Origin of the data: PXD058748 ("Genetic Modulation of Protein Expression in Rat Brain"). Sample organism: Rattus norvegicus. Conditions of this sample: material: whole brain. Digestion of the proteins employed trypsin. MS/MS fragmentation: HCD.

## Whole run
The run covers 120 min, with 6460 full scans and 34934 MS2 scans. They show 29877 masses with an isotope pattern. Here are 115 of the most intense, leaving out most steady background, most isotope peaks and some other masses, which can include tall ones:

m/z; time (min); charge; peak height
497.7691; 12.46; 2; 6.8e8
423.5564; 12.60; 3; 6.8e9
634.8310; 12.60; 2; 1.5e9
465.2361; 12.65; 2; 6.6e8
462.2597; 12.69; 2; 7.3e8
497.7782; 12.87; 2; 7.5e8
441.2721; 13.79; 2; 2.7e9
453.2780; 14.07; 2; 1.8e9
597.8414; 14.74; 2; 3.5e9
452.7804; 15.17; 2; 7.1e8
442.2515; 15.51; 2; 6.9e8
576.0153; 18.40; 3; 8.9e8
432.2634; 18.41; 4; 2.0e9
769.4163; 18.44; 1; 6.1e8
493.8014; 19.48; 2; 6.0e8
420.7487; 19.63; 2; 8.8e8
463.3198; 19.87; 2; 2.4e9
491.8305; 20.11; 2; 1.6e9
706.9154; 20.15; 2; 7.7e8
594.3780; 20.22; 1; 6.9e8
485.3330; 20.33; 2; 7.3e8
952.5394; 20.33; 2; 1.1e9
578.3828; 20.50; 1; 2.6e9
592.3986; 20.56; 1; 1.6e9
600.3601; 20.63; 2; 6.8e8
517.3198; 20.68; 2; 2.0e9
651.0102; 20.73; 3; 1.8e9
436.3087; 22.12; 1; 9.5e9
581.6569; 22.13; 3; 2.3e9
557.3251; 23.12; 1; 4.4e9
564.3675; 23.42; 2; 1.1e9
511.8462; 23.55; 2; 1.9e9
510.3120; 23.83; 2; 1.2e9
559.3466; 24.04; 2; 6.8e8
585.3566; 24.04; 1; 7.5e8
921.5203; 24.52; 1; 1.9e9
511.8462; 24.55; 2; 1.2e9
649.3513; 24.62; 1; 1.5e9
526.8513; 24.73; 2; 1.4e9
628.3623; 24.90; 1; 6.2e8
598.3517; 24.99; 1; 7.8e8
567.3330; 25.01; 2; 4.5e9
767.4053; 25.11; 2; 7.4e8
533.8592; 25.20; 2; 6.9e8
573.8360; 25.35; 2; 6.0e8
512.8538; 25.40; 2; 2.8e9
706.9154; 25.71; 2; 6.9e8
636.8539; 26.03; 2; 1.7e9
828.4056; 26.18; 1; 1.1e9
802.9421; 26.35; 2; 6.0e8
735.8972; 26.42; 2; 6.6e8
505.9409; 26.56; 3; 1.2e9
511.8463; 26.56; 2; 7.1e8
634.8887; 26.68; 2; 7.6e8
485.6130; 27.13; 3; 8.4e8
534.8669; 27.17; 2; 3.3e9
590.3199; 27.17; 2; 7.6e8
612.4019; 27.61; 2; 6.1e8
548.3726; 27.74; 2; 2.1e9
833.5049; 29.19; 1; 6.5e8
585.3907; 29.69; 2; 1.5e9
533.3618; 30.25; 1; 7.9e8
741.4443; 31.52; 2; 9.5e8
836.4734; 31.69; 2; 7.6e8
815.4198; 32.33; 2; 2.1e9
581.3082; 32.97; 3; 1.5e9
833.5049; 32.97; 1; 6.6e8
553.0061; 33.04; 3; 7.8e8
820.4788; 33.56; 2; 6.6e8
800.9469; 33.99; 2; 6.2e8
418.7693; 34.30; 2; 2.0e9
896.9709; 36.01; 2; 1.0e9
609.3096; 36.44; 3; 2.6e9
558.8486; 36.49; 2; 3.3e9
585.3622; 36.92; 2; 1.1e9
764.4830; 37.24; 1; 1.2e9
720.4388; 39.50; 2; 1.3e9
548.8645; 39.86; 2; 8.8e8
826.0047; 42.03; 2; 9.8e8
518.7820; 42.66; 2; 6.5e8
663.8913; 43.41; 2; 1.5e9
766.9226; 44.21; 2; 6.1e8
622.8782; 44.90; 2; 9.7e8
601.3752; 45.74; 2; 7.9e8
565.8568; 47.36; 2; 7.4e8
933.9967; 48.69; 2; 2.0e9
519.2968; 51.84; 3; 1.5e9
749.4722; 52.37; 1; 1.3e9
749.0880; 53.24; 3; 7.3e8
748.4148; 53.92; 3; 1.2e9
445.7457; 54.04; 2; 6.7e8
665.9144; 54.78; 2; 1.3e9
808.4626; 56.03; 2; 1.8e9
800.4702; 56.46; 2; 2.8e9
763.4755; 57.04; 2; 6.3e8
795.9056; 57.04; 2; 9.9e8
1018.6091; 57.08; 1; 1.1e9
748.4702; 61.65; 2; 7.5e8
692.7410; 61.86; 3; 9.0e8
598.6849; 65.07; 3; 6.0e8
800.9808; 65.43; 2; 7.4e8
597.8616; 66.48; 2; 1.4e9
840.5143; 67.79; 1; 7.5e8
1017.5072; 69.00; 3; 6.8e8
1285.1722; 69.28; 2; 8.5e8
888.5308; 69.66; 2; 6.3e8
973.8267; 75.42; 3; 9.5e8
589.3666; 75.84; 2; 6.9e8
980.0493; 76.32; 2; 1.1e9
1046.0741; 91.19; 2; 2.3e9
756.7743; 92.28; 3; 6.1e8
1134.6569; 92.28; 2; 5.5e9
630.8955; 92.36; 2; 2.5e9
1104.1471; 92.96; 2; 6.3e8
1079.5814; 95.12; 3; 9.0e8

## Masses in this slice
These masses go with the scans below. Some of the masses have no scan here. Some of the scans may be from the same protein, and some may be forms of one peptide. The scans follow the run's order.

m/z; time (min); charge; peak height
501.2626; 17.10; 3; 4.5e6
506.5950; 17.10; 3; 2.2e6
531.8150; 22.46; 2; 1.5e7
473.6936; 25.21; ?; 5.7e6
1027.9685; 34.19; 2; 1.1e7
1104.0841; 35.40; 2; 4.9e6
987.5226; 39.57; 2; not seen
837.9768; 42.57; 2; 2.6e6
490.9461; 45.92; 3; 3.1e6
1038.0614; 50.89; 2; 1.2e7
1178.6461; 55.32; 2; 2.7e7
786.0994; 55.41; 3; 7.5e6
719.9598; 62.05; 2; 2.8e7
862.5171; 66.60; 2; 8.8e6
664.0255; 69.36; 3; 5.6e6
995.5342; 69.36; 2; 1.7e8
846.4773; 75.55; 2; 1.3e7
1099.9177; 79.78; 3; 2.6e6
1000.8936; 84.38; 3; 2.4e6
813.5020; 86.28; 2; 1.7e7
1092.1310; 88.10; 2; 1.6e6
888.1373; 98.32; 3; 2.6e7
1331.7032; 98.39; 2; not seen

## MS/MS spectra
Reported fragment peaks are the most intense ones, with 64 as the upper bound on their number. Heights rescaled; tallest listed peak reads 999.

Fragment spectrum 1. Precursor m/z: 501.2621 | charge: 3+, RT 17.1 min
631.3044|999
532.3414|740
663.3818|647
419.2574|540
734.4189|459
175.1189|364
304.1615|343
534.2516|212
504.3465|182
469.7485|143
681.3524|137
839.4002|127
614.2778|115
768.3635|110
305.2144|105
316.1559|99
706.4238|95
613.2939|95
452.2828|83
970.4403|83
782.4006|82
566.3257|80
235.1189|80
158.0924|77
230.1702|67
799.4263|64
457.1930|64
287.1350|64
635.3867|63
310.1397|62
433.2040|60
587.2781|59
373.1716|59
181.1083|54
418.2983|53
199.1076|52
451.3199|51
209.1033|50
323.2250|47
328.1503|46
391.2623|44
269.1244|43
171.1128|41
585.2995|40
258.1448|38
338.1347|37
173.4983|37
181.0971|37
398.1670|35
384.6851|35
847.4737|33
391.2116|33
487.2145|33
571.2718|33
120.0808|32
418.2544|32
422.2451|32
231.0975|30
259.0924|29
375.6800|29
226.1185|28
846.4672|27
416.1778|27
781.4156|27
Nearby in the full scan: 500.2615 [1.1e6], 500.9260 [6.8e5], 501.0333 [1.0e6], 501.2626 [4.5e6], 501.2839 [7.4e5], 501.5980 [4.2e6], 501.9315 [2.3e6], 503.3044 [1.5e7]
Peaks accounted for:
175.12	y1 +R
304.16	y2 +E
433.20	y3 +E
534.25	y4 +T
631.30	y5 +P
316.16	y5²⁺
768.36	y6 +H
384.69	y6²⁺
839.40	y7 +A
970.44	y8 +M
419.26	b1 +(+304.21)-N
532.34	b2 +I
663.38	b3 +M
734.42	b4 +A
158.09	y1-NH3
287.14	y2-NH3
416.18	y3-NH3
613.29	y5-H2O
614.28	y5-NH3
375.68	y6-H2O²⁺
391.26	a1
504.35	a2
635.39	a3
706.42	a4
171.11	int PT-CO
181.10	int PT-H2O
181.11	int AH-CO
199.11	int PT
209.10	int AH
231.10	int TE
235.12	int HP
259.09	int EE
310.14	int PTE-H2O
328.15	int PTE
457.19	int PTEE
305.21	cleaved tag
Peptide matches:
1. (+304.21)-NIMAHPTEER	firm, 99%

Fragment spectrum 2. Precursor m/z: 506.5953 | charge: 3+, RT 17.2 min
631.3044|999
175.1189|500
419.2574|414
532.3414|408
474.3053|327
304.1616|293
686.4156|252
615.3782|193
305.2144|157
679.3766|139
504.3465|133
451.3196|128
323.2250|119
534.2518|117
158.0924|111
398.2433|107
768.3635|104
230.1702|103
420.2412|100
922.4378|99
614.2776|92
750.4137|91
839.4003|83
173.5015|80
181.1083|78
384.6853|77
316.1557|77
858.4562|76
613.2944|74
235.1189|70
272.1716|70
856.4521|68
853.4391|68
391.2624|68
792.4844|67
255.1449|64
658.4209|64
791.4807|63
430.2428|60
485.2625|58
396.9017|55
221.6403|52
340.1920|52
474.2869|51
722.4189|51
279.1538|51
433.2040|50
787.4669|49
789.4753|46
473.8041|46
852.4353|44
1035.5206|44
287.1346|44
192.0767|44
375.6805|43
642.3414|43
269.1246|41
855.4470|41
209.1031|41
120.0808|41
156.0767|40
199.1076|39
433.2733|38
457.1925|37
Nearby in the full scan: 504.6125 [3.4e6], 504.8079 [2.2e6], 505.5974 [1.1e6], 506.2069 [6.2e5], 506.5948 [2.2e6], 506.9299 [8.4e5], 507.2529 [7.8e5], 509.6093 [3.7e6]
Compared with scan 1, this peptide measures about 16.00 Da heavier. Shared peaks include scan 1's y2, y3, y4, y5, y5²⁺, y6, y6²⁺ and y7. Shifted by that mass: scan 1's b3 to 679.38, b4 to 750.41.
Peaks accounted for:
175.12	y1 +R
304.16	y2 +E
433.20	y3 +E
534.25	y4 +T
631.30	y5 +P
316.16	y5²⁺
768.36	y6 +H
384.69	y6²⁺
839.40	y7 +A
419.26	b1 +(+304.21)-N
532.34	b2 +I
679.38	b3 +M(+15.99)
750.41	b4 +A
158.09	y1-NH3
287.13	y2-NH3
613.29	y5-H2O
614.28	y5-NH3
375.68	y6-H2O²⁺
922.44	y8-CH4SO
1035.52	y9-CH4SO
615.38	b3-CH4SO
686.42	b4-CH4SO
391.26	a1
504.35	a2
722.42	a4
485.26	prec-CH4SO³⁺
181.11	int AH-CO
199.11	int PT
209.10	int AH
235.12	int HP
457.19	int PTEE
305.21	cleaved tag
Peptide matches:
1. (+304.21)-NIM(+15.99)AHPTEER	firm, 99%

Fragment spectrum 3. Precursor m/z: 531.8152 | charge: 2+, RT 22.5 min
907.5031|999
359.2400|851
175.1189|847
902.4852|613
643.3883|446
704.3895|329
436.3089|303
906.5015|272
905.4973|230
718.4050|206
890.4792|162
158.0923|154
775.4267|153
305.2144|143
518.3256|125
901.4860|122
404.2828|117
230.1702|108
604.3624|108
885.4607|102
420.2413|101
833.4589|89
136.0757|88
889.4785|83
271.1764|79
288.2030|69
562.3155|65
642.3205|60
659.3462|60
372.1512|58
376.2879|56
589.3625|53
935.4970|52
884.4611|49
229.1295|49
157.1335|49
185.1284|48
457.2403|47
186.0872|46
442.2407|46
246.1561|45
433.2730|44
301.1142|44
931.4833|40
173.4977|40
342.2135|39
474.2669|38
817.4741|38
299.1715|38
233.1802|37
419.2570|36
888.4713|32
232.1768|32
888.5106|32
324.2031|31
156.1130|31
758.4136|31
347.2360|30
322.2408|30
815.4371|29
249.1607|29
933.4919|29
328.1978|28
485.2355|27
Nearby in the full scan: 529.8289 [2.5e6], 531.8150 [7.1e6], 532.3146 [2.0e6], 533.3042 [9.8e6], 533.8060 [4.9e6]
Peaks accounted for:
175.12	y1 +R
288.20	y2 +L
359.24	y3 +A
474.27	y4 +D
659.35	y6 +NA
404.28	b1 +(+304.21)-V
518.33	b2 +N
589.36	b3 +A
704.39	b4 +D
775.43	b5 +A
888.51	b6 +L
158.09	y1-NH3
271.18	y2-NH3
342.21	y3-NH3
457.24	y4-NH3
642.32	y6-NH3
376.29	a1
301.11	int NAD
372.15	int NADA
305.21	cleaved tag
Peptide matches:
1. (+304.21)-VNADALR	firm, 98%

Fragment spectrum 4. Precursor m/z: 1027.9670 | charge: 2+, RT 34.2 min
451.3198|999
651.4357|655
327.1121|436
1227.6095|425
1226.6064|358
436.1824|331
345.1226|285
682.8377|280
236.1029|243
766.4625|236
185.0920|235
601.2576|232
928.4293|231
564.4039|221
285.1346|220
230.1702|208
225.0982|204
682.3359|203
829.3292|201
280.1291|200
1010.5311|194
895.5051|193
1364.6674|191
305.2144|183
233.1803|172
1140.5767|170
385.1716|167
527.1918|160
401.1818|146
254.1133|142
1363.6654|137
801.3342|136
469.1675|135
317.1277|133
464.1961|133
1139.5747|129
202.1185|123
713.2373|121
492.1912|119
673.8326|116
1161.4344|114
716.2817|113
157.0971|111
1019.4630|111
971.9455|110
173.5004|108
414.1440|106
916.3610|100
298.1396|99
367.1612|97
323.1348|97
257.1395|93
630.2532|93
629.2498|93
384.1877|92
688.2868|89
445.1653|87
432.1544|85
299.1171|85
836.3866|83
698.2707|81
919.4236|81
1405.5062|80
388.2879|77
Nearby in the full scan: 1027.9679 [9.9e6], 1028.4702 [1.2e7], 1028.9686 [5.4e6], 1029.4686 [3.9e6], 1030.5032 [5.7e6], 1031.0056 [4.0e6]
Peaks accounted for:
451.32	y1 +K(+304.21)
564.40	y2 +L
651.44	y3 +S
766.46	y4 +D
895.51	y5 +E
1010.53	y6 +D
1139.57	y7 +E
1226.61	y8 +S
1363.67	y9 +H
682.34	y9²⁺
298.14	b3 +(+42.01)-ASP
385.17	b4 +S
829.33	b7 +C(+57.02)FH
916.36	b8 +S
919.42	y13-NH3²⁺
280.13	b3-H2O
367.16	b4-H2O
527.19	b5-H2O
801.33	a7
1019.46	prec-NH3²⁺
327.11	int PSC(+57.02)-H2O
345.12	int PSC(+57.02)
432.15	int SPSC(+57.02)
445.17	int C(+57.02)FH
469.17	int HSED
492.19	int PSC(+57.02)F
629.25	int PSC(+57.02)FH
716.28	int PSC(+57.02)FHS
305.21	cleaved tag
682.84	y9²⁺ M+1
1140.58	y7 M+1
1227.61	y8 M+1
1364.67	y9 M+1
Peptide matches:
1. (+42.01)-ASPSC(+57.02)FHSEDEDSLK(+304.21)	firm, 99%

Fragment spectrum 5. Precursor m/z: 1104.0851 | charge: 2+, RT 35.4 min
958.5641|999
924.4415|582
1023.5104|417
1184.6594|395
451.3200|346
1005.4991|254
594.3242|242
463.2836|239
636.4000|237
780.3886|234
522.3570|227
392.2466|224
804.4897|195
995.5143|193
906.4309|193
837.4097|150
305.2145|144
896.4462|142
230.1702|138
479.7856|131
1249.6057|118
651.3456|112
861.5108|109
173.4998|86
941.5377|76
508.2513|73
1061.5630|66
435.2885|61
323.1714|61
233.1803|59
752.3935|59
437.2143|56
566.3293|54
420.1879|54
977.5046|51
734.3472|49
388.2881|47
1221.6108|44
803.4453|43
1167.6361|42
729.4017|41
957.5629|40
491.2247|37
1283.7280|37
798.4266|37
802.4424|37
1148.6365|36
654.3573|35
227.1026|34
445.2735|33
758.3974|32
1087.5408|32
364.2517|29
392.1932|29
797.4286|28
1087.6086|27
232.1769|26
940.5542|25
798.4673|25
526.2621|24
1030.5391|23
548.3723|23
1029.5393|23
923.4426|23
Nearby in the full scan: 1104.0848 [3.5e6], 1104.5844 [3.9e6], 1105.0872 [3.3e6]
Peaks accounted for:
451.32	y1 +K(+304.21)
522.36	y2 +A
636.40	y3 +N
804.49	y5 +PA
861.51	y6 +G
958.56	y7 +P
1087.61	y8 +E
1184.66	y9 +P
1283.73	y10 +V
392.25	b1 +(+304.21)-S
463.28	b2 +A
594.32	b3 +M
651.35	b4 +G
780.39	b5 +E
837.41	b6 +G
924.44	b7 +S
1023.51	b8 +V
1249.61	b10 +PE
941.54	y7-NH3
1167.64	y9-NH3
798.43	y14-H2O²⁺
445.27	b2-H2O
906.43	b7-H2O
1005.50	b8-H2O
364.25	a1
435.29	a2
566.33	a3
752.39	a5
896.45	a7
995.51	a8
1221.61	a10
227.10	int PE
323.17	int PGPA
437.21	int PGPAN
508.25	int PGPANA
305.21	cleaved tag
Peptide matches:
1. (+304.21)-SAMGEGSVPEPGPANAK(+304.21)	firm, 99%

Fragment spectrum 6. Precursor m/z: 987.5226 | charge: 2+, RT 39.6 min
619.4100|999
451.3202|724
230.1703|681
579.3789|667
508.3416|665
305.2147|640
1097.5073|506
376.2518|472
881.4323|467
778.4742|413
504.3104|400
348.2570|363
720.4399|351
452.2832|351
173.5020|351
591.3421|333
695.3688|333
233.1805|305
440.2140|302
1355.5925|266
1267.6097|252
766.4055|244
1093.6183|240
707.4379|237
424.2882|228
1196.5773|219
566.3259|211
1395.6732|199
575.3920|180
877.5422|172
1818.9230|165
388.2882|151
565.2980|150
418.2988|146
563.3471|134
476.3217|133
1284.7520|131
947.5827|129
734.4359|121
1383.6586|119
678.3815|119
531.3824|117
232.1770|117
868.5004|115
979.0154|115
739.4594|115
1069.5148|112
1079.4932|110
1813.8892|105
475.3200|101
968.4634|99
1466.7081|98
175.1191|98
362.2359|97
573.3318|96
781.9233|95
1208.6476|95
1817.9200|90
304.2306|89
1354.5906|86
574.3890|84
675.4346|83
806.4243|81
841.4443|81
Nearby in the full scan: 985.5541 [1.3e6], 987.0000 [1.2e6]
Peaks accounted for:
451.32	y1 +K(+304.21)
508.34	y2 +G
579.38	y3 +A
707.44	y4 +Q
778.47	y5 +A
877.54	y6 +V
1093.62	y8 +SE
1208.65	y9 +D
452.28	b1 +(+304.21)-F
566.33	b2 +N
695.37	b3 +E
766.41	b4 +A
881.43	b5 +D
968.46	b6 +S
1097.51	b7 +E
1196.58	b8 +V
1267.61	b9 +A
1395.67	b10 +Q
1466.71	b11 +A
1079.49	b7-H2O
424.29	a1
1069.51	a7
979.02	prec-NH3²⁺
305.21	cleaved tag
Peptide matches:
1. (+304.21)-FNEADSEVAQAGK(+304.21)	firm, 99%

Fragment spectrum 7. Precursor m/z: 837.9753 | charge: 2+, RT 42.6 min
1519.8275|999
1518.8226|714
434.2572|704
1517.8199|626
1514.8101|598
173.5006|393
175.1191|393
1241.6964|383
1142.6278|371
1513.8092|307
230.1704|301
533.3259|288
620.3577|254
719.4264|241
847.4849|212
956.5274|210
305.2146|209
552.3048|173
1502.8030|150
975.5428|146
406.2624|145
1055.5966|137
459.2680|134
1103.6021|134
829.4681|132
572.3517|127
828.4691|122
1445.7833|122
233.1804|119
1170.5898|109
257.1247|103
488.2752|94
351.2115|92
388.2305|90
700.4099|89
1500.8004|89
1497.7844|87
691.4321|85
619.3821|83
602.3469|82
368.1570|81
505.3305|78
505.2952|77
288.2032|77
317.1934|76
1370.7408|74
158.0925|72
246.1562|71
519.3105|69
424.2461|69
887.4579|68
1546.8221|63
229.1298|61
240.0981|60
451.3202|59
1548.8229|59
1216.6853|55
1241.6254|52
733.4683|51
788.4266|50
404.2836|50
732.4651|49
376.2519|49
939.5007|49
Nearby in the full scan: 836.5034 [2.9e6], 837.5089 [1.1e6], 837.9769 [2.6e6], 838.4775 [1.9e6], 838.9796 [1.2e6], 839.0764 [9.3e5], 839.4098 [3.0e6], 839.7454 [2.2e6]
Peaks accounted for:
175.12	y1 +R
246.16	y2 +A
317.19	y3 +A
388.23	y4 +A
459.27	y5 +A
572.35	y6 +I
700.41	y7 +Q
828.47	y8 +Q
956.53	y9 +Q
1055.60	y10 +V
1142.63	y11 +S
1241.70	y12 +V
434.26	b1 +(+304.21)-E
533.33	b2 +V
620.36	b3 +S
719.43	b4 +V
847.48	b5 +Q
975.54	b6 +Q
1103.60	b7 +Q
1216.69	b8 +I
158.09	y1-NH3
229.13	y2-NH3
939.50	y9-NH3
602.35	b3-H2O
406.26	a1
505.33	a2
691.43	a4
829.47	prec-NH3²⁺
257.12	int QQ
305.21	cleaved tag
Peptide matches:
1. (+304.21)-EVSVQQQIAAAAR	firm, 99%

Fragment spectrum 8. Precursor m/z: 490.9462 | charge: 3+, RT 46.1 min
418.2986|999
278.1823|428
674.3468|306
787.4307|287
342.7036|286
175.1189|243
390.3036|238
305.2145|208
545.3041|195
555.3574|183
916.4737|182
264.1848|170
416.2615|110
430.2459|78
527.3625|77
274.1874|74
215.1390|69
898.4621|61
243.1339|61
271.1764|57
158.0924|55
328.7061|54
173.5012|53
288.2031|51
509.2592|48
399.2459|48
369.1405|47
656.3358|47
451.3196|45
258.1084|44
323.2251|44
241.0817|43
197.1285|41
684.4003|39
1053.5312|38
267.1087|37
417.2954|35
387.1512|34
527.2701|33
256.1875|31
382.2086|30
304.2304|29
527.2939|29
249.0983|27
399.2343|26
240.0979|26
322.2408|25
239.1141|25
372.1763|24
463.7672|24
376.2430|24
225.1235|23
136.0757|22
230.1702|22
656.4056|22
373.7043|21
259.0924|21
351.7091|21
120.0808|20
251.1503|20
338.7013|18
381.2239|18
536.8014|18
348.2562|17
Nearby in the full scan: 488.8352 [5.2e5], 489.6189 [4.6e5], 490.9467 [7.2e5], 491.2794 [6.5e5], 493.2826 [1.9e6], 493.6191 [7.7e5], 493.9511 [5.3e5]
Peaks accounted for:
175.12	y1 +R
288.20	y2 +L
416.26	y3 +Q
545.30	y4 +E
674.35	y5 +E
787.43	y6 +L
916.47	y7 +E
1053.53	y8 +H
527.27	y8²⁺
418.30	b1 +(+304.21)-L
555.36	b2 +H
278.18	b2²⁺
684.40	b3 +E
342.70	b3²⁺
399.25	b4²⁺ +L
463.77	b5²⁺ +E
158.09	y1-NH3
271.18	y2-NH3
399.23	y3-NH3
527.29	y4-H2O
656.34	y5-H2O
898.46	y7-H2O
390.30	a1
527.36	a2
656.41	a3
215.14	int EL-CO
225.12	int EL-H2O
239.11	int HE-CO
240.10	int EQ-H2O
241.08	int EE-H2O
243.13	int EL
249.10	int HE-H2O
258.11	int EQ
259.09	int EE
267.11	int HE
369.14	int EEQ-H2O
372.18	int ELE
387.15	int EEQ
305.21	cleaved tag
Peptide matches:
1. (+304.21)-LHELEEQLR	firm, 99%

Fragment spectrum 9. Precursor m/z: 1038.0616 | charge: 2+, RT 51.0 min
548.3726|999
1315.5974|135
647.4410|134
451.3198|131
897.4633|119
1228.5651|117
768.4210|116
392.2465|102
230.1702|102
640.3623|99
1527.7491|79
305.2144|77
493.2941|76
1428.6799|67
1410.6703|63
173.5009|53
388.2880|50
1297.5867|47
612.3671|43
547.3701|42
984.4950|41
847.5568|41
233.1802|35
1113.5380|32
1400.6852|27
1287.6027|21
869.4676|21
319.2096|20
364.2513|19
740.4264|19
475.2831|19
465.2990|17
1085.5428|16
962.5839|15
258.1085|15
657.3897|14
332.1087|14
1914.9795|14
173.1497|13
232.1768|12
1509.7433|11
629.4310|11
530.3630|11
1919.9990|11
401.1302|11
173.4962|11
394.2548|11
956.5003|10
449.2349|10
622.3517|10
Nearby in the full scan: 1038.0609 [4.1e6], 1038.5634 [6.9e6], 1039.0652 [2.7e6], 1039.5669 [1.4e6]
Peaks accounted for:
451.32	y1 +K(+304.21)
548.37	y2 +P
647.44	y3 +V
847.56	y5 +SI
962.58	y6 +D
392.25	b1 +(+304.21)-S
493.29	b2 +T
640.36	b3 +F
768.42	b4 +Q
897.46	b5 +E
984.50	b6 +S
1113.54	b7 +E
1228.57	b8 +D
1315.60	b9 +S
1428.68	b10 +I
1527.75	b11 +V
530.36	y2-H2O
629.43	y3-H2O
475.28	b2-H2O
622.35	b3-H2O
1297.59	b9-H2O
1410.67	b10-H2O
1509.74	b11-H2O
364.25	a1
465.30	a2
612.37	a3
740.43	a4
869.47	a5
956.50	a6
1085.54	a7
1287.60	a9
1400.69	a10
258.11	int QE
332.11	int SED
305.21	cleaved tag
Peptide matches:
1. (+304.21)-STFQESEDSIVPK(+304.21)	firm, 99%

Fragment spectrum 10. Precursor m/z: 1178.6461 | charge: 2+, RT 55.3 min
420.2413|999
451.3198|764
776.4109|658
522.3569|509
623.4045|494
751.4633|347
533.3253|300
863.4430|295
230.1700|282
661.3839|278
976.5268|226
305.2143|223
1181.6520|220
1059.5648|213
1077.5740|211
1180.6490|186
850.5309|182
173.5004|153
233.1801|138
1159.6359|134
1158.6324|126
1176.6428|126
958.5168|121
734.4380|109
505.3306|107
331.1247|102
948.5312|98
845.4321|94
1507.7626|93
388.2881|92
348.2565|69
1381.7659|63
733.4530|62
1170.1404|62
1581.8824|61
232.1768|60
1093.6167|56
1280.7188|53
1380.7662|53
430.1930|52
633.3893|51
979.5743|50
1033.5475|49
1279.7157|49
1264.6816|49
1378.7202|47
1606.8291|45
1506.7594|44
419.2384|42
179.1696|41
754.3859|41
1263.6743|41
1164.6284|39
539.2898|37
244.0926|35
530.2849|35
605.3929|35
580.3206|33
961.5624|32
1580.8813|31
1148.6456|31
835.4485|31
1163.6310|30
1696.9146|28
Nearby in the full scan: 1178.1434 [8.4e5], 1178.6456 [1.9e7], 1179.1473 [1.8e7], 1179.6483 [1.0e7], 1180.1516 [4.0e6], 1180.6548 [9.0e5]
Peaks accounted for:
451.32	y1 +K(+304.21)
522.36	y2 +A
623.40	y3 +T
751.46	y4 +Q
850.53	y5 +V
979.57	y6 +E
1093.62	y7 +N
1180.65	y8 +S
1279.72	y9 +V
1380.77	y10 +T
1580.88	y12 +SL
420.24	b1 +(+304.21)-D
533.33	b2 +I
661.38	b3 +Q
776.41	b4 +D
863.44	b5 +S
976.53	b6 +L
1077.57	b7 +T
1176.64	b8 +V
1263.67	b9 +S
1506.76	b11 +NE
605.39	y3-H2O
733.45	y4-H2O
734.44	y4-NH3
961.56	y6-H2O
1163.63	y8-NH3
845.43	b5-H2O
958.52	b6-H2O
1059.56	b7-H2O
1158.63	b8-H2O
505.33	a2
633.39	a3
835.45	a5
948.53	a6
1148.65	a8
1170.14	prec-NH3²⁺
244.09	int QD
331.12	int QDS
430.19	int VSNE
305.21	cleaved tag
1159.64	b8-H2O M+1
1164.63	y8-NH3 M+1
1181.65	y8 M+1
1264.68	b9 M+1
1280.72	y9 M+1
1381.77	y10 M+1
Peptide matches:
1. (+304.21)-DIQDSLTVSNEVQTAK(+304.21)	firm, 99%

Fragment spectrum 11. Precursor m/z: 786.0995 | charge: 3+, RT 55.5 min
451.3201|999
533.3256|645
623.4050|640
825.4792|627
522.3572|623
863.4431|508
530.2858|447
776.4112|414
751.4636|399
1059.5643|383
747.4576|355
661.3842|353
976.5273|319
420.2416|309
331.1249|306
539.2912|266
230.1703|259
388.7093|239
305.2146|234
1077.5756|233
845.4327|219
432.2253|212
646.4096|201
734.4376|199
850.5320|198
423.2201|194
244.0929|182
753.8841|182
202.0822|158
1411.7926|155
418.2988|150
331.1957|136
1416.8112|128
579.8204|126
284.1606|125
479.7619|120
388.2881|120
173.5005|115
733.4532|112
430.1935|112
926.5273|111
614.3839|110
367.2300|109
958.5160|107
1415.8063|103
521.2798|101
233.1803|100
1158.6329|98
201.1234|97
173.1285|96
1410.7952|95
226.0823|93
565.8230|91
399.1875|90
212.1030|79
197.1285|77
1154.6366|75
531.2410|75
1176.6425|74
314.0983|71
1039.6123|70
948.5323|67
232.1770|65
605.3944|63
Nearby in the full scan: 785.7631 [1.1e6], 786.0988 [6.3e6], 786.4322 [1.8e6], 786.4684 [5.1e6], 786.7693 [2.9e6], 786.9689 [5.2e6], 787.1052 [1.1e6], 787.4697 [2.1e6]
Same neutral mass as scan 10, in a different charge state and at about the same time. Shared peaks include that scan's b6, b7, b8, y1, y2, y3, y4 and y5.
Peaks accounted for:
451.32	y1 +K(+304.21)
522.36	y2 +A
623.41	y3 +T
751.46	y4 +Q
850.53	y5 +V
420.24	b1 +(+304.21)-D
533.33	b2 +I
661.38	b3 +Q
776.41	b4 +D
863.44	b5 +S
976.53	b6 +L
1077.58	b7 +T
1176.64	b8 +V
605.39	y3-H2O
733.45	y4-H2O
734.44	y4-NH3
367.23	y4-H2O²⁺
845.43	b5-H2O
958.52	b6-H2O
1059.56	b7-H2O
1158.63	b8-H2O
948.53	a6
173.13	int SL-CO
201.12	int SL
202.08	int SN
244.09	int QD
331.12	int QDS
430.19	int VSNE
305.21	cleaved tag
Peptide matches:
1. (+304.21)-DIQDSLTVSNEVQTAK(+304.21)	firm, 99%

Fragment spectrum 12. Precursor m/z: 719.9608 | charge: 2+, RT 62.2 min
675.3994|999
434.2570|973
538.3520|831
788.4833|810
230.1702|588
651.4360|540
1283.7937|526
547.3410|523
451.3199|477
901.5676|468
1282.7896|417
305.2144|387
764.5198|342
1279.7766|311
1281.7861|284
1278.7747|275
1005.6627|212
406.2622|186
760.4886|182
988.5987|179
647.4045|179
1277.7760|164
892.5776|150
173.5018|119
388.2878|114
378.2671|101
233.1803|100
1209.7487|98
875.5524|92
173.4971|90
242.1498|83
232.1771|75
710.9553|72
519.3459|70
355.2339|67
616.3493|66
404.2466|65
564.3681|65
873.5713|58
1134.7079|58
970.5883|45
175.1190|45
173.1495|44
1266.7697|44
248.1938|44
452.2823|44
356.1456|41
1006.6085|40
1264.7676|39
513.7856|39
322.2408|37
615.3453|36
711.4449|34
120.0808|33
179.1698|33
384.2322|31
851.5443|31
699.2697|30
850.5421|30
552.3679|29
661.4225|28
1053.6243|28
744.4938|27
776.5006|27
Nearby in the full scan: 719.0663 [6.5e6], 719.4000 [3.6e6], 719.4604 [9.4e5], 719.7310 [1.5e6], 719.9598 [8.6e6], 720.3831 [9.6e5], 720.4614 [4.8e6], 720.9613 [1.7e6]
Peaks accounted for:
451.32	y1 +K(+304.21)
538.35	y2 +S
651.44	y3 +L
764.52	y4 +L
892.58	y5 +Q
1005.66	y6 +L
434.26	b1 +(+304.21)-E
547.34	b2 +L
675.40	b3 +Q
788.48	b4 +L
901.57	b5 +L
988.60	b6 +S
875.55	y5-NH3
970.59	b6-H2O
406.26	a1
519.35	a2
647.40	a3
760.49	a4
873.57	a5
710.96	prec-H2O²⁺
711.44	prec-NH3²⁺
242.15	int LQ
355.23	int LQL
305.21	cleaved tag
Peptide matches:
1. (+304.21)-ELQLLSK(+304.21)	firm, 99%

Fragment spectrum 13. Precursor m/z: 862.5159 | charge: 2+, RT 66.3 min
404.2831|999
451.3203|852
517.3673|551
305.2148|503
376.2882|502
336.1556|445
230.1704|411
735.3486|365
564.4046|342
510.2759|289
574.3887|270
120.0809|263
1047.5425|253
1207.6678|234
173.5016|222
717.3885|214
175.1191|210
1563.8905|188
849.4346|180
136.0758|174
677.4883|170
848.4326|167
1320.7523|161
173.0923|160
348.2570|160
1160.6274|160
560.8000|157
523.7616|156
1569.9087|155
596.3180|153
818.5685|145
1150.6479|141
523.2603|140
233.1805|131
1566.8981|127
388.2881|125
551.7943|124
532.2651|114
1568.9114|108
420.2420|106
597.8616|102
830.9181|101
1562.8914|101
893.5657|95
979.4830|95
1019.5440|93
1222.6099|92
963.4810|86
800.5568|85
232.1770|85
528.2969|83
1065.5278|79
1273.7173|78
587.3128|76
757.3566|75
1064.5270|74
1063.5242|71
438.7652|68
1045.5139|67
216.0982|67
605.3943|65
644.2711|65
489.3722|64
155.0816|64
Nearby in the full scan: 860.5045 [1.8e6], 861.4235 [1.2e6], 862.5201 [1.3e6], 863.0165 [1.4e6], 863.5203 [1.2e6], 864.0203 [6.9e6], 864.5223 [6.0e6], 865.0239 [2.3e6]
Peaks accounted for:
451.32	y1 +K(+304.21)
564.40	y2 +L
677.49	y3 +I
893.57	y5 +SE
1150.65	y7 +PC(+57.02)
1207.67	y8 +G
1320.75	y9 +L
404.28	b1 +(+304.21)-V
517.37	b2 +L
574.39	b3 +G
1047.54	b7
1160.63	b8 +I
1273.72	b9 +L
376.29	a1
489.37	a2
155.08	int GP
305.21	cleaved tag
Peptide matches:
1. (+304.21)-VLGPC(+57.02)SEILK(+304.21)	firm, 99%

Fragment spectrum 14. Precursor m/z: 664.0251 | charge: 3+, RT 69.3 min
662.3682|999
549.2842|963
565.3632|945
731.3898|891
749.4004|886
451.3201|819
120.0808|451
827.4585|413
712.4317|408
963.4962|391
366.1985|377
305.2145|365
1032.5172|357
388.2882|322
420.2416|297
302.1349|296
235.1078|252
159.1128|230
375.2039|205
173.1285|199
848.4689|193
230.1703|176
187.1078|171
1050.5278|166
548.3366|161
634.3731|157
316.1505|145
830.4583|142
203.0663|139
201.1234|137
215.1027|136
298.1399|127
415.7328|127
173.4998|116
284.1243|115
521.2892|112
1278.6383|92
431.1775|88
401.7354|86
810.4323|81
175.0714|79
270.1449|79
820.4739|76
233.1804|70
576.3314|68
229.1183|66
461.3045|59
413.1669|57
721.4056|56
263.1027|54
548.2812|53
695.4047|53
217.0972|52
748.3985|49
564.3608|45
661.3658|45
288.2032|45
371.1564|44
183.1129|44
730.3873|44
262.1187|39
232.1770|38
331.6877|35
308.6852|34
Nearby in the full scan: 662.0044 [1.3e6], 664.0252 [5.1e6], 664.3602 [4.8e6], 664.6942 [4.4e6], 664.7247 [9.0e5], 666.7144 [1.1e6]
Peaks accounted for:
451.32	y1 +K(+304.21)
565.36	y2 +N
712.43	y3 +F
827.46	y4 +D
420.24	b1 +(+304.21)-D
549.28	b2 +E
662.37	b3 +I
749.40	b4 +S
848.47	b5 +V
963.50	b6 +D
1050.53	b7 +S
1278.64	b9 +LD
548.34	y2-NH3
695.40	y3-NH3
810.43	y4-NH3
731.39	b4-H2O
830.46	b5-H2O
1032.52	b7-H2O
521.29	a2
634.37	a3
721.41	a4
820.47	a5
159.11	int SV-CO
173.13	int IS-CO
175.07	int DS-CO
183.11	int IS-H2O
187.11	int SV
201.12	int IS
203.07	int DS
215.10	int VD
229.12	int LD
235.11	int DF-CO
262.12	int FN
263.10	int DF
284.12	int SVD-H2O
298.14	int DSL-H2O
302.13	int SVD
316.15	int DSL
431.18	int DSLD
120.08	imm(F)
305.21	cleaved tag
Peptide matches:
1. (+304.21)-DEISVDSLDFNK(+304.21)	firm, 99%

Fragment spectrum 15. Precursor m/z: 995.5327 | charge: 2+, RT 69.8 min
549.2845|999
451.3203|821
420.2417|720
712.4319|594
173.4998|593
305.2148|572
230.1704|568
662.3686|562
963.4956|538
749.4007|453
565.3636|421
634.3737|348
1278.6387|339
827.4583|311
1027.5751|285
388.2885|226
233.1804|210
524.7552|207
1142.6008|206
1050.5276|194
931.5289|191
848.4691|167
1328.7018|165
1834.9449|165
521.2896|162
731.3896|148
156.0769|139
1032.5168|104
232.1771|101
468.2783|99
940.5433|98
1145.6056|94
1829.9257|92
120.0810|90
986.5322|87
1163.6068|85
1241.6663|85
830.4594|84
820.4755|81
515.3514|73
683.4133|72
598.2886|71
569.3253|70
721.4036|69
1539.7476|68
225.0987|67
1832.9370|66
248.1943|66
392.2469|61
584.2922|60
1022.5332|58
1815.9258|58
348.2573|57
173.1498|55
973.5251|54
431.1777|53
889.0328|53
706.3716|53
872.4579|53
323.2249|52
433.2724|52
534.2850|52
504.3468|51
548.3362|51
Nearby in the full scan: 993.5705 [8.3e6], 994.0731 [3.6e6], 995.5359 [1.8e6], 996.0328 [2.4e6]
The same neutral mass as scan 14, in a different charge state and at about the same time. The peaks in common include that scan's b5, b6, b7, b9, y1, y2, y3 and y4.
Peaks accounted for:
451.32	y1 +K(+304.21)
565.36	y2 +N
712.43	y3 +F
827.46	y4 +D
940.54	y5 +L
1027.58	y6 +S
1142.60	y7 +D
1241.67	y8 +V
1328.70	y9 +S
721.40	y10²⁺ +I
420.24	b1 +(+304.21)-D
549.28	b2 +E
662.37	b3 +I
749.40	b4 +S
848.47	b5 +V
963.50	b6 +D
1050.53	b7 +S
1163.61	b8 +L
1278.64	b9 +D
1539.75	b11 +FN
548.34	y2-NH3
731.39	b4-H2O
830.46	b5-H2O
1032.52	b7-H2O
1145.61	b8-H2O
392.25	a1
521.29	a2
634.37	a3
820.48	a5
1022.53	a7
986.53	prec-H2O²⁺
431.18	int DSLD
120.08	imm(F)
305.21	cleaved tag
Peptide matches:
1. (+304.21)-DEISVDSLDFNK(+304.21)	firm, 99%

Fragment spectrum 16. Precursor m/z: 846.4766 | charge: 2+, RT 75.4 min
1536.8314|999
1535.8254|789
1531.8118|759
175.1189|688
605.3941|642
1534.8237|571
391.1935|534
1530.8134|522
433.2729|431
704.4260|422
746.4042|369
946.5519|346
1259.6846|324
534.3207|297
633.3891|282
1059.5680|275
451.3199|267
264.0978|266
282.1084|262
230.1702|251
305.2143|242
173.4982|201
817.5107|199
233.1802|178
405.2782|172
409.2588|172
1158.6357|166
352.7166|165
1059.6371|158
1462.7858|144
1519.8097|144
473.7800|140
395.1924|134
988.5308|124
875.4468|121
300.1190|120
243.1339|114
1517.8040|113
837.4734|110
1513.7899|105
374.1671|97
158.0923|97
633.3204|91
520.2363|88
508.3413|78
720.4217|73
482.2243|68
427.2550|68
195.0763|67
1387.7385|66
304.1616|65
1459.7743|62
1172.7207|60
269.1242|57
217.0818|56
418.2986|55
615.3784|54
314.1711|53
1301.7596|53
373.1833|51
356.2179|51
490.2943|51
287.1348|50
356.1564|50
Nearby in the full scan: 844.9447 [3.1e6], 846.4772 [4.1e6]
Peaks accounted for:
175.12	y1 +R
304.16	y2 +E
391.19	y3 +S
520.24	y4 +E
633.32	y5 +L
746.40	y6 +L
875.45	y7 +E
988.53	y8 +L
1059.57	y9 +A
1158.64	y10 +V
1259.68	y11 +T
433.27	b1 +(+304.21)-Q
534.32	b2 +T
633.39	b3 +V
704.43	b4 +A
817.51	b5 +L
946.55	b6 +E
1059.64	b7 +L
1172.72	b8 +L
1301.76	b9 +E
158.09	y1-NH3
287.13	y2-NH3
373.18	y3-H2O
374.17	y3-NH3
615.38	b3-H2O
405.28	a1
605.39	a3
837.47	prec-H2O²⁺
217.08	int ES
243.13	int LE
314.17	int ALE
356.22	int LEL
427.26	int ALEL
305.21	cleaved tag
Peptide matches:
1. (+304.21)-QTVALELLESER	firm, 99%

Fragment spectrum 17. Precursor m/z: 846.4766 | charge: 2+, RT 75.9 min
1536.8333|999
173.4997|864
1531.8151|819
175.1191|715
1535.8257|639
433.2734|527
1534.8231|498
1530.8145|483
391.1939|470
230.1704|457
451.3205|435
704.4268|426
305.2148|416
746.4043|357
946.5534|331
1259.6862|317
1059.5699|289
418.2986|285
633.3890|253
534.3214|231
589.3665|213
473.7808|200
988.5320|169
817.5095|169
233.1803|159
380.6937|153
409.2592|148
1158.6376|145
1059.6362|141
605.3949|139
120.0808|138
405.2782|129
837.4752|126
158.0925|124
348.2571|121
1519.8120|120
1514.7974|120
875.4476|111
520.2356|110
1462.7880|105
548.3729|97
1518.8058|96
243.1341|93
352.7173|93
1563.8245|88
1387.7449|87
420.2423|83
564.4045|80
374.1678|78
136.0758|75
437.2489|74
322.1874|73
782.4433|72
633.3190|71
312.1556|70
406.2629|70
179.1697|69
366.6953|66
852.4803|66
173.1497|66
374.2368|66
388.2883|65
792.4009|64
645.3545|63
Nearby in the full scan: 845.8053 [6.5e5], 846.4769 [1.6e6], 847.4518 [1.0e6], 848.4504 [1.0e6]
The same precursor as scan 16 and at about the same time. Recurring here: scan 16's y4, y5, y6, y7, y8, y9, y10 and y11.
Peaks accounted for:
175.12	y1 +R
391.19	y3 +SE
520.24	y4 +E
633.32	y5 +L
746.40	y6 +L
875.45	y7 +E
988.53	y8 +L
1059.57	y9 +A
1158.64	y10 +V
1259.69	y11 +T
433.27	b1 +(+304.21)-Q
534.32	b2 +T
633.39	b3 +V
704.43	b4 +A
817.51	b5 +L
946.55	b6 +E
1059.64	b7 +L
158.09	y1-NH3
374.17	y3-NH3
405.28	a1
605.39	a3
837.48	prec-H2O²⁺
305.21	cleaved tag
Peptide matches:
1. (+304.21)-QTVALELLESER	firm, 99%

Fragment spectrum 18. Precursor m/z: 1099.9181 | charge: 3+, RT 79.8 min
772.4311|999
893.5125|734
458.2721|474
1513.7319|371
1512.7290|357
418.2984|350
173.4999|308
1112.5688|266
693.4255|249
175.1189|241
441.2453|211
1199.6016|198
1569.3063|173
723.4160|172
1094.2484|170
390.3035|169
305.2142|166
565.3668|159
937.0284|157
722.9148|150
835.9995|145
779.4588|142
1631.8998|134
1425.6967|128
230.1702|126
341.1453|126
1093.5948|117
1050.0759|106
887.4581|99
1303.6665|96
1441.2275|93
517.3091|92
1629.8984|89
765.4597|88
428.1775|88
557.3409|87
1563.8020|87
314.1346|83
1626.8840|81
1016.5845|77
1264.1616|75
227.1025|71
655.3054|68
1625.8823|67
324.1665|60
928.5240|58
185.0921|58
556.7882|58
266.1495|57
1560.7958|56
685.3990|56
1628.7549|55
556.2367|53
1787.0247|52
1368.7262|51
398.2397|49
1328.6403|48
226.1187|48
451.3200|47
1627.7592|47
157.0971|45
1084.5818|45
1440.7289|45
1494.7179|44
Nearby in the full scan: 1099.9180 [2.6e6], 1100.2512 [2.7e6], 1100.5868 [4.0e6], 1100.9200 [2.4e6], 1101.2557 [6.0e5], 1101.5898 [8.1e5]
Peaks accounted for:
175.12	y1 +R
458.27	y4 +PSV
557.34	y5 +V
685.40	y6 +Q
772.43	y7 +S
887.46	y8 +D
1112.57	y10 +PQ
556.79	y10²⁺
1199.60	y11 +S
1328.64	y12 +E
1425.70	y13 +P
1512.73	y14 +S
1627.76	y15 +D
1440.73	y26²⁺
418.30	b1 +(+304.21)-L
565.37	b2 +F
693.43	b3 +Q
517.31	b6²⁺ +PSR
722.91	b10²⁺
779.46	b11²⁺ +L
836.00	b12²⁺ +L
893.51	b13²⁺ +D
937.03	b14²⁺ +S
1050.08	b16²⁺ +PE
1093.59	b17²⁺ +S
441.25	y4-NH3
1494.72	y14-H2O
1016.58	b6-NH3
928.52	b14-NH3²⁺
1084.58	b17-H2O²⁺
390.30	a1
1094.25	prec-NH3³⁺
157.10	int PS-CO
185.09	int PS
226.12	int QP
227.10	int PE
314.13	int SPE
341.15	int PQD
428.18	int SPQD
556.24	int PQDSQ
655.31	int PQDSQV
305.21	cleaved tag
723.42	b10²⁺ M+1
1441.23	y26²⁺ M+1
1513.73	y14 M+1
1628.75	y15 M+1
Peptide matches:
1. (+304.21)-LFQPSRPSLNLLDSPESPQDSQVPSVR	firm, 99%

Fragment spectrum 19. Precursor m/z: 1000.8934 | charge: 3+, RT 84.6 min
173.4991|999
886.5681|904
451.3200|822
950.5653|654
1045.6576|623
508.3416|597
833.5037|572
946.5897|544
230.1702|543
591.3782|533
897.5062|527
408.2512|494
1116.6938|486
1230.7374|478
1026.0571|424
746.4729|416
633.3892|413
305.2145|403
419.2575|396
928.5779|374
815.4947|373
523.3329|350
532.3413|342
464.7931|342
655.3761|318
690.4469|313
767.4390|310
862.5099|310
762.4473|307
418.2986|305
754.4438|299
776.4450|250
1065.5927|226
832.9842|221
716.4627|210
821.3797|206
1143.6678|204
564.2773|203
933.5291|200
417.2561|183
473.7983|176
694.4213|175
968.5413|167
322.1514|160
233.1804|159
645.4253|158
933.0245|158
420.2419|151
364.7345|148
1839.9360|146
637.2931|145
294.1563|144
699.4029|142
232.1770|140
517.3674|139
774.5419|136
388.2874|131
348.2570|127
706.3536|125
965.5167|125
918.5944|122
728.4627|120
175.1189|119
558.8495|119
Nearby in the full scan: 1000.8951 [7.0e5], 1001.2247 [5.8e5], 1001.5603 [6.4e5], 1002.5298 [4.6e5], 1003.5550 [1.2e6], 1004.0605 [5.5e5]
Peaks accounted for:
451.32	y1 +K(+304.21)
508.34	y2 +G
655.38	y3 +M(+15.99)
754.44	y4 +V
950.57	y6 +PV
1065.59	y7 +D
419.26	b1 +(+304.21)-N
532.34	b2 +I
633.39	b3 +T
746.47	b4 +L
833.50	b5 +S
946.59	b6 +L
1045.66	b7 +V
1116.69	b8 +A
1230.74	b9 +N
776.45	b12²⁺ +PSH
832.98	b13²⁺ +L
897.51	b14²⁺ +E
933.02	b15²⁺ +A
968.54	b16²⁺ +A
1026.06	b17²⁺ +D
591.38	y3-CH4SO
690.45	y4-CH4SO
886.57	y6-CH4SO
1143.67	y9-CH4SO
728.46	b4-H2O
815.49	b5-H2O
928.58	b6-H2O
767.44	b12-H2O²⁺
918.59	a6
322.15	int PSH
564.28	int PSHLE
305.21	cleaved tag
933.53	b15²⁺ M+1
Peptide matches:
1. (+304.21)-NITLSLVANPSHLEAADPVVM(+15.99)GK(+304.21)	firm, 99%

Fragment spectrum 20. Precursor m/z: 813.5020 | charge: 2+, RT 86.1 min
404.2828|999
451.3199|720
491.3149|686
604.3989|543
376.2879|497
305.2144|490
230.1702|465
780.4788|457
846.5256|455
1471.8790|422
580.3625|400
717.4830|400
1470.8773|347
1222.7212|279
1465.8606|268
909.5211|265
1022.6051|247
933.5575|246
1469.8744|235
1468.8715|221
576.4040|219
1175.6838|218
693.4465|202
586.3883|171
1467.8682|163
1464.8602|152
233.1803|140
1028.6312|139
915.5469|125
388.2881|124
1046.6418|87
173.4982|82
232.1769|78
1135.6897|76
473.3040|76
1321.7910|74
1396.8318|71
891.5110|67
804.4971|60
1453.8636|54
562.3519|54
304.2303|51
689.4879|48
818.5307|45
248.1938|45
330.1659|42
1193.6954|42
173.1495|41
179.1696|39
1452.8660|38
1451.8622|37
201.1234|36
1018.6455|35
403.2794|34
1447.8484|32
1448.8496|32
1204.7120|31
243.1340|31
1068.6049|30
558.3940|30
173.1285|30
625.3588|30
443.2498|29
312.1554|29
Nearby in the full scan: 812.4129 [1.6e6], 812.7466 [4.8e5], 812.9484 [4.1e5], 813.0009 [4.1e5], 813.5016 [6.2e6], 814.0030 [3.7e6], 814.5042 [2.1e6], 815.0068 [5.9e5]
Peaks accounted for:
451.32	y1 +K(+304.21)
580.36	y2 +E
693.45	y3 +L
780.48	y4 +S
909.52	y5 +E
1022.61	y6 +L
1135.69	y7 +I
1222.72	y8 +S
404.28	b1 +(+304.21)-V
491.31	b2 +S
604.40	b3 +I
717.48	b4 +L
846.53	b5 +E
933.56	b6 +S
1046.64	b7 +L
1175.68	b8 +E
562.35	y2-H2O
891.51	y5-H2O
1204.71	y8-H2O
473.30	b2-H2O
586.39	b3-H2O
915.55	b6-H2O
1028.63	b7-H2O
376.29	a1
576.40	a3
689.49	a4
818.53	a5
1018.65	a7
804.50	prec-H2O²⁺
173.13	int SI-CO
201.12	int SI
243.13	int LE
312.16	int LES-H2O
330.17	int LES
443.25	int SILE
305.21	cleaved tag
Peptide matches:
1. (+304.21)-VSILESLEK(+304.21)	firm, 99%

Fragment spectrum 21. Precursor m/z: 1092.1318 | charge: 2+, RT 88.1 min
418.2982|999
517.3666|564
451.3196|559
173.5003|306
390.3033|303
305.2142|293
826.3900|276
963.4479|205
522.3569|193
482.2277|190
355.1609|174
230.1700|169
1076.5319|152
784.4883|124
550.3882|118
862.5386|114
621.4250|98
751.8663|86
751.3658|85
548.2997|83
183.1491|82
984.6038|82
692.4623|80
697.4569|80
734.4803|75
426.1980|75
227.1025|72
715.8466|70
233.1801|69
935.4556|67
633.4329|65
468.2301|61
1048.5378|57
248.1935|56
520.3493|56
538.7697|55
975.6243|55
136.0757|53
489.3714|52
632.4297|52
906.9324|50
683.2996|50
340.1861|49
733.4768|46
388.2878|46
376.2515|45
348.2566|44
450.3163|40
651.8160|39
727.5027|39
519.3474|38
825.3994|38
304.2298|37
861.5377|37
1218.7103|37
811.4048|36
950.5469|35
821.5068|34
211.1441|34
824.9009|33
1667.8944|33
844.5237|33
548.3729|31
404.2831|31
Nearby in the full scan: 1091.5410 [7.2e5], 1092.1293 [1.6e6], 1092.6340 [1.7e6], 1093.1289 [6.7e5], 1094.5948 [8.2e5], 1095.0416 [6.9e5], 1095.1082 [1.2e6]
Peaks accounted for:
451.32	y1 +K(+304.21)
550.39	y2 +V
697.46	y3 +F
784.49	y4 +S
984.60	y6 +SL
418.30	b1 +(+304.21)-I
517.37	b2 +V
727.50	b4 +PL
390.30	a1
489.37	a2
683.30	int PLNNED
305.21	cleaved tag
Peptide matches:
1. (+304.21)-IVPLNNEDSLSFVK(+304.21)	firm, 99%

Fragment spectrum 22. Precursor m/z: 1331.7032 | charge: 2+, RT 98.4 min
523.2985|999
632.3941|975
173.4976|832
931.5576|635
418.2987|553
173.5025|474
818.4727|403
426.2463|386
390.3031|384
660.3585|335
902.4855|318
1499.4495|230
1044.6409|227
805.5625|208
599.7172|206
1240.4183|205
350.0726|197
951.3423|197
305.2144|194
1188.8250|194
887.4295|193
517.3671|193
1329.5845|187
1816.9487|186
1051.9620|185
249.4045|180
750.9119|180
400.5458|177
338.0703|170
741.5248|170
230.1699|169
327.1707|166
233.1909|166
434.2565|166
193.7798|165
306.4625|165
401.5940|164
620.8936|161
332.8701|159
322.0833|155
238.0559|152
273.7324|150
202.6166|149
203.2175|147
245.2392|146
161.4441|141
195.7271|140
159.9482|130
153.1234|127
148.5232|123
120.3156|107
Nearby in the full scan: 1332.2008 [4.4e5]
Peaks accounted for:
426.25	y4
523.30	y5 +P
660.36	y6 +H
902.49	y8 +IE
418.30	b1 +(+304.21)-L
517.37	b2 +V
632.39	b3 +D
818.47	b4 +W
931.56	b5 +I
1044.64	b6 +I
390.30	a1
305.21	cleaved tag
Peptide matches:
1. (+304.21)-LVDWIILQC(+57.02)AEDIEHPPPGR	firm, 99%

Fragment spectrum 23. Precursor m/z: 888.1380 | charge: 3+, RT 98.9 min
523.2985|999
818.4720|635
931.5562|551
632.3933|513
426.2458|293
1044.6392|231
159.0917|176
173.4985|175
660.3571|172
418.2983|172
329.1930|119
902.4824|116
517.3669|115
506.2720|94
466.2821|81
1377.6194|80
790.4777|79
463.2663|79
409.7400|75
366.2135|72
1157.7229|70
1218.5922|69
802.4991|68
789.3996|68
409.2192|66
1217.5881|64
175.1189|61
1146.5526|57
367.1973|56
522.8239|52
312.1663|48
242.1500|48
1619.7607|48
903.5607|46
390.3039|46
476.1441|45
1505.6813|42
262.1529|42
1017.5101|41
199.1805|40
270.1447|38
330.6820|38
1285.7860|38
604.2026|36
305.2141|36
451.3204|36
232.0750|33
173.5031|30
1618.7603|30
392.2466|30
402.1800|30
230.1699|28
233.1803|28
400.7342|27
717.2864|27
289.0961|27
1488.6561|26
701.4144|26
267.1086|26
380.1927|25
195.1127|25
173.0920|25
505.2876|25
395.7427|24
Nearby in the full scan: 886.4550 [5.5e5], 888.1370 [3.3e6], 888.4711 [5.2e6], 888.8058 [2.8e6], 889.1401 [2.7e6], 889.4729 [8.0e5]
The same neutral mass as scan 22, at another charge. Shared peaks include that scan's b3, b4, b5, b6, y4, y5, y6 and y8.
Peaks accounted for:
175.12	y1 +R
329.19	y3 +PG
426.25	y4 +P
523.30	y5 +P
262.15	y5²⁺
660.36	y6 +H
330.68	y6²⁺
789.40	y7 +E
902.48	y8 +I
1017.51	y9 +D
1146.55	y10 +E
1217.59	y11 +A
1377.62	y12 +C(+57.02)
1505.68	y13 +Q
1618.76	y14 +L
418.30	b1 +(+304.21)-L
517.37	b2 +V
632.39	b3 +D
818.47	b4 +W
931.56	b5 +I
1044.64	b6 +I
1157.72	b7 +L
1285.79	b8 +Q
312.17	y3-NH3
409.22	y4-NH3
506.27	y5-NH3
1488.66	y13-NH3
390.30	a1
790.48	a4
903.56	a5
195.11	int PP
232.08	int C(+57.02)A
242.15	int LQ
267.11	int EH
289.10	int QC(+57.02)
380.19	int IEH
402.18	int LQC(+57.02)
476.14	int C(+57.02)AED
159.09	imm(W)
305.21	cleaved tag
1218.59	y11 M+1
1619.76	y14 M+1
Peptide matches:
1. (+304.21)-LVDWIILQC(+57.02)AEDIEHPPPGR	firm, 99%

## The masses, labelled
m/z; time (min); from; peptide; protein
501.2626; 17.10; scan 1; (+304.21)-NIMAHPTEER; Sphkap
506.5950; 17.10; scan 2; (+304.21)-NIM(+15.99)AHPTEER; Sphkap
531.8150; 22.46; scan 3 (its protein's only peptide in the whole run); (+304.21)-VNADALR; Apoa1 (rests on one peptide)
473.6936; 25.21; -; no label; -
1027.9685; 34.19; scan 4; (+42.01)-ASPSC(+57.02)FHSEDEDSLK(+304.21); Prkar1b
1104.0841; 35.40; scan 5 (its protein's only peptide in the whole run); (+304.21)-SAMGEGSVPEPGPANAK(+304.21); Apbb1 (rests on one peptide)
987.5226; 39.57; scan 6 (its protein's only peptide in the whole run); (+304.21)-FNEADSEVAQAGK(+304.21); Trim33 (rests on one peptide)
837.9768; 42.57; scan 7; (+304.21)-EVSVQQQIAAAAR; Ccdc120
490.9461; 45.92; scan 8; (+304.21)-LHELEEQLR; Ccdc120
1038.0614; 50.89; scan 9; (+304.21)-STFQESEDSIVPK(+304.21); Sphkap
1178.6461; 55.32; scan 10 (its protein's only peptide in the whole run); (+304.21)-DIQDSLTVSNEVQTAK(+304.21); Capza2 (rests on one peptide)
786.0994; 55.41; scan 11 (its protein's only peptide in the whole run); (+304.21)-DIQDSLTVSNEVQTAK(+304.21); Capza2 (rests on one peptide)
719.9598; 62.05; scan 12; (+304.21)-ELQLLSK(+304.21); Adgrg1
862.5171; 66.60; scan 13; (+304.21)-VLGPC(+57.02)SEILK(+304.21); Prkar1b
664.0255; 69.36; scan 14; (+304.21)-DEISVDSLDFNK(+304.21); Ppp2r2a (or a close relative)
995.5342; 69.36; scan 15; (+304.21)-DEISVDSLDFNK(+304.21); Ppp2r2a (or a close relative)
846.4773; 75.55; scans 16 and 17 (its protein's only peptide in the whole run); (+304.21)-QTVALELLESER; Arhgef33 (rests on one peptide)
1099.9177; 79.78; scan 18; (+304.21)-LFQPSRPSLNLLDSPESPQDSQVPSVR; Phka1
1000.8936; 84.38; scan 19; (+304.21)-NITLSLVANPSHLEAADPVVM(+15.99)GK(+304.21); Ogdh
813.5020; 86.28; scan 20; (+304.21)-VSILESLEK(+304.21); Prkar1b
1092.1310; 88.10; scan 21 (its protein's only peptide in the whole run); (+304.21)-IVPLNNEDSLSFVK(+304.21); Dnaaf9 (rests on one peptide)
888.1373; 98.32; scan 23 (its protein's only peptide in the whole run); (+304.21)-LVDWIILQC(+57.02)AEDIEHPPPGR; Tagln3 (rests on one peptide)
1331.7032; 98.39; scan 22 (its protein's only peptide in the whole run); (+304.21)-LVDWIILQC(+57.02)AEDIEHPPPGR; Tagln3 (rests on one peptide)

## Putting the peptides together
- Scans 1, 2 and 9: 2 peptides of A-kinase anchor protein SPHKAP (Sphkap, P0C6C0). These scans cover residues 683-692 and 851-863 of its 1683 residues.
- Scans 4, 13 and 20: 3 peptides of cAMP-dependent protein kinase type I-beta regulatory subunit (Prkar1b, P81377). These scans cover residues 2-16, 253-261 and 358-367 of its 381 residues.
- Scans 7 and 8: 2 peptides of Coiled-coil domain containing 120 (Ccdc120, A0ABK0L0U5). These scans cover residues 168-180 and 207-215 of its 708 residues.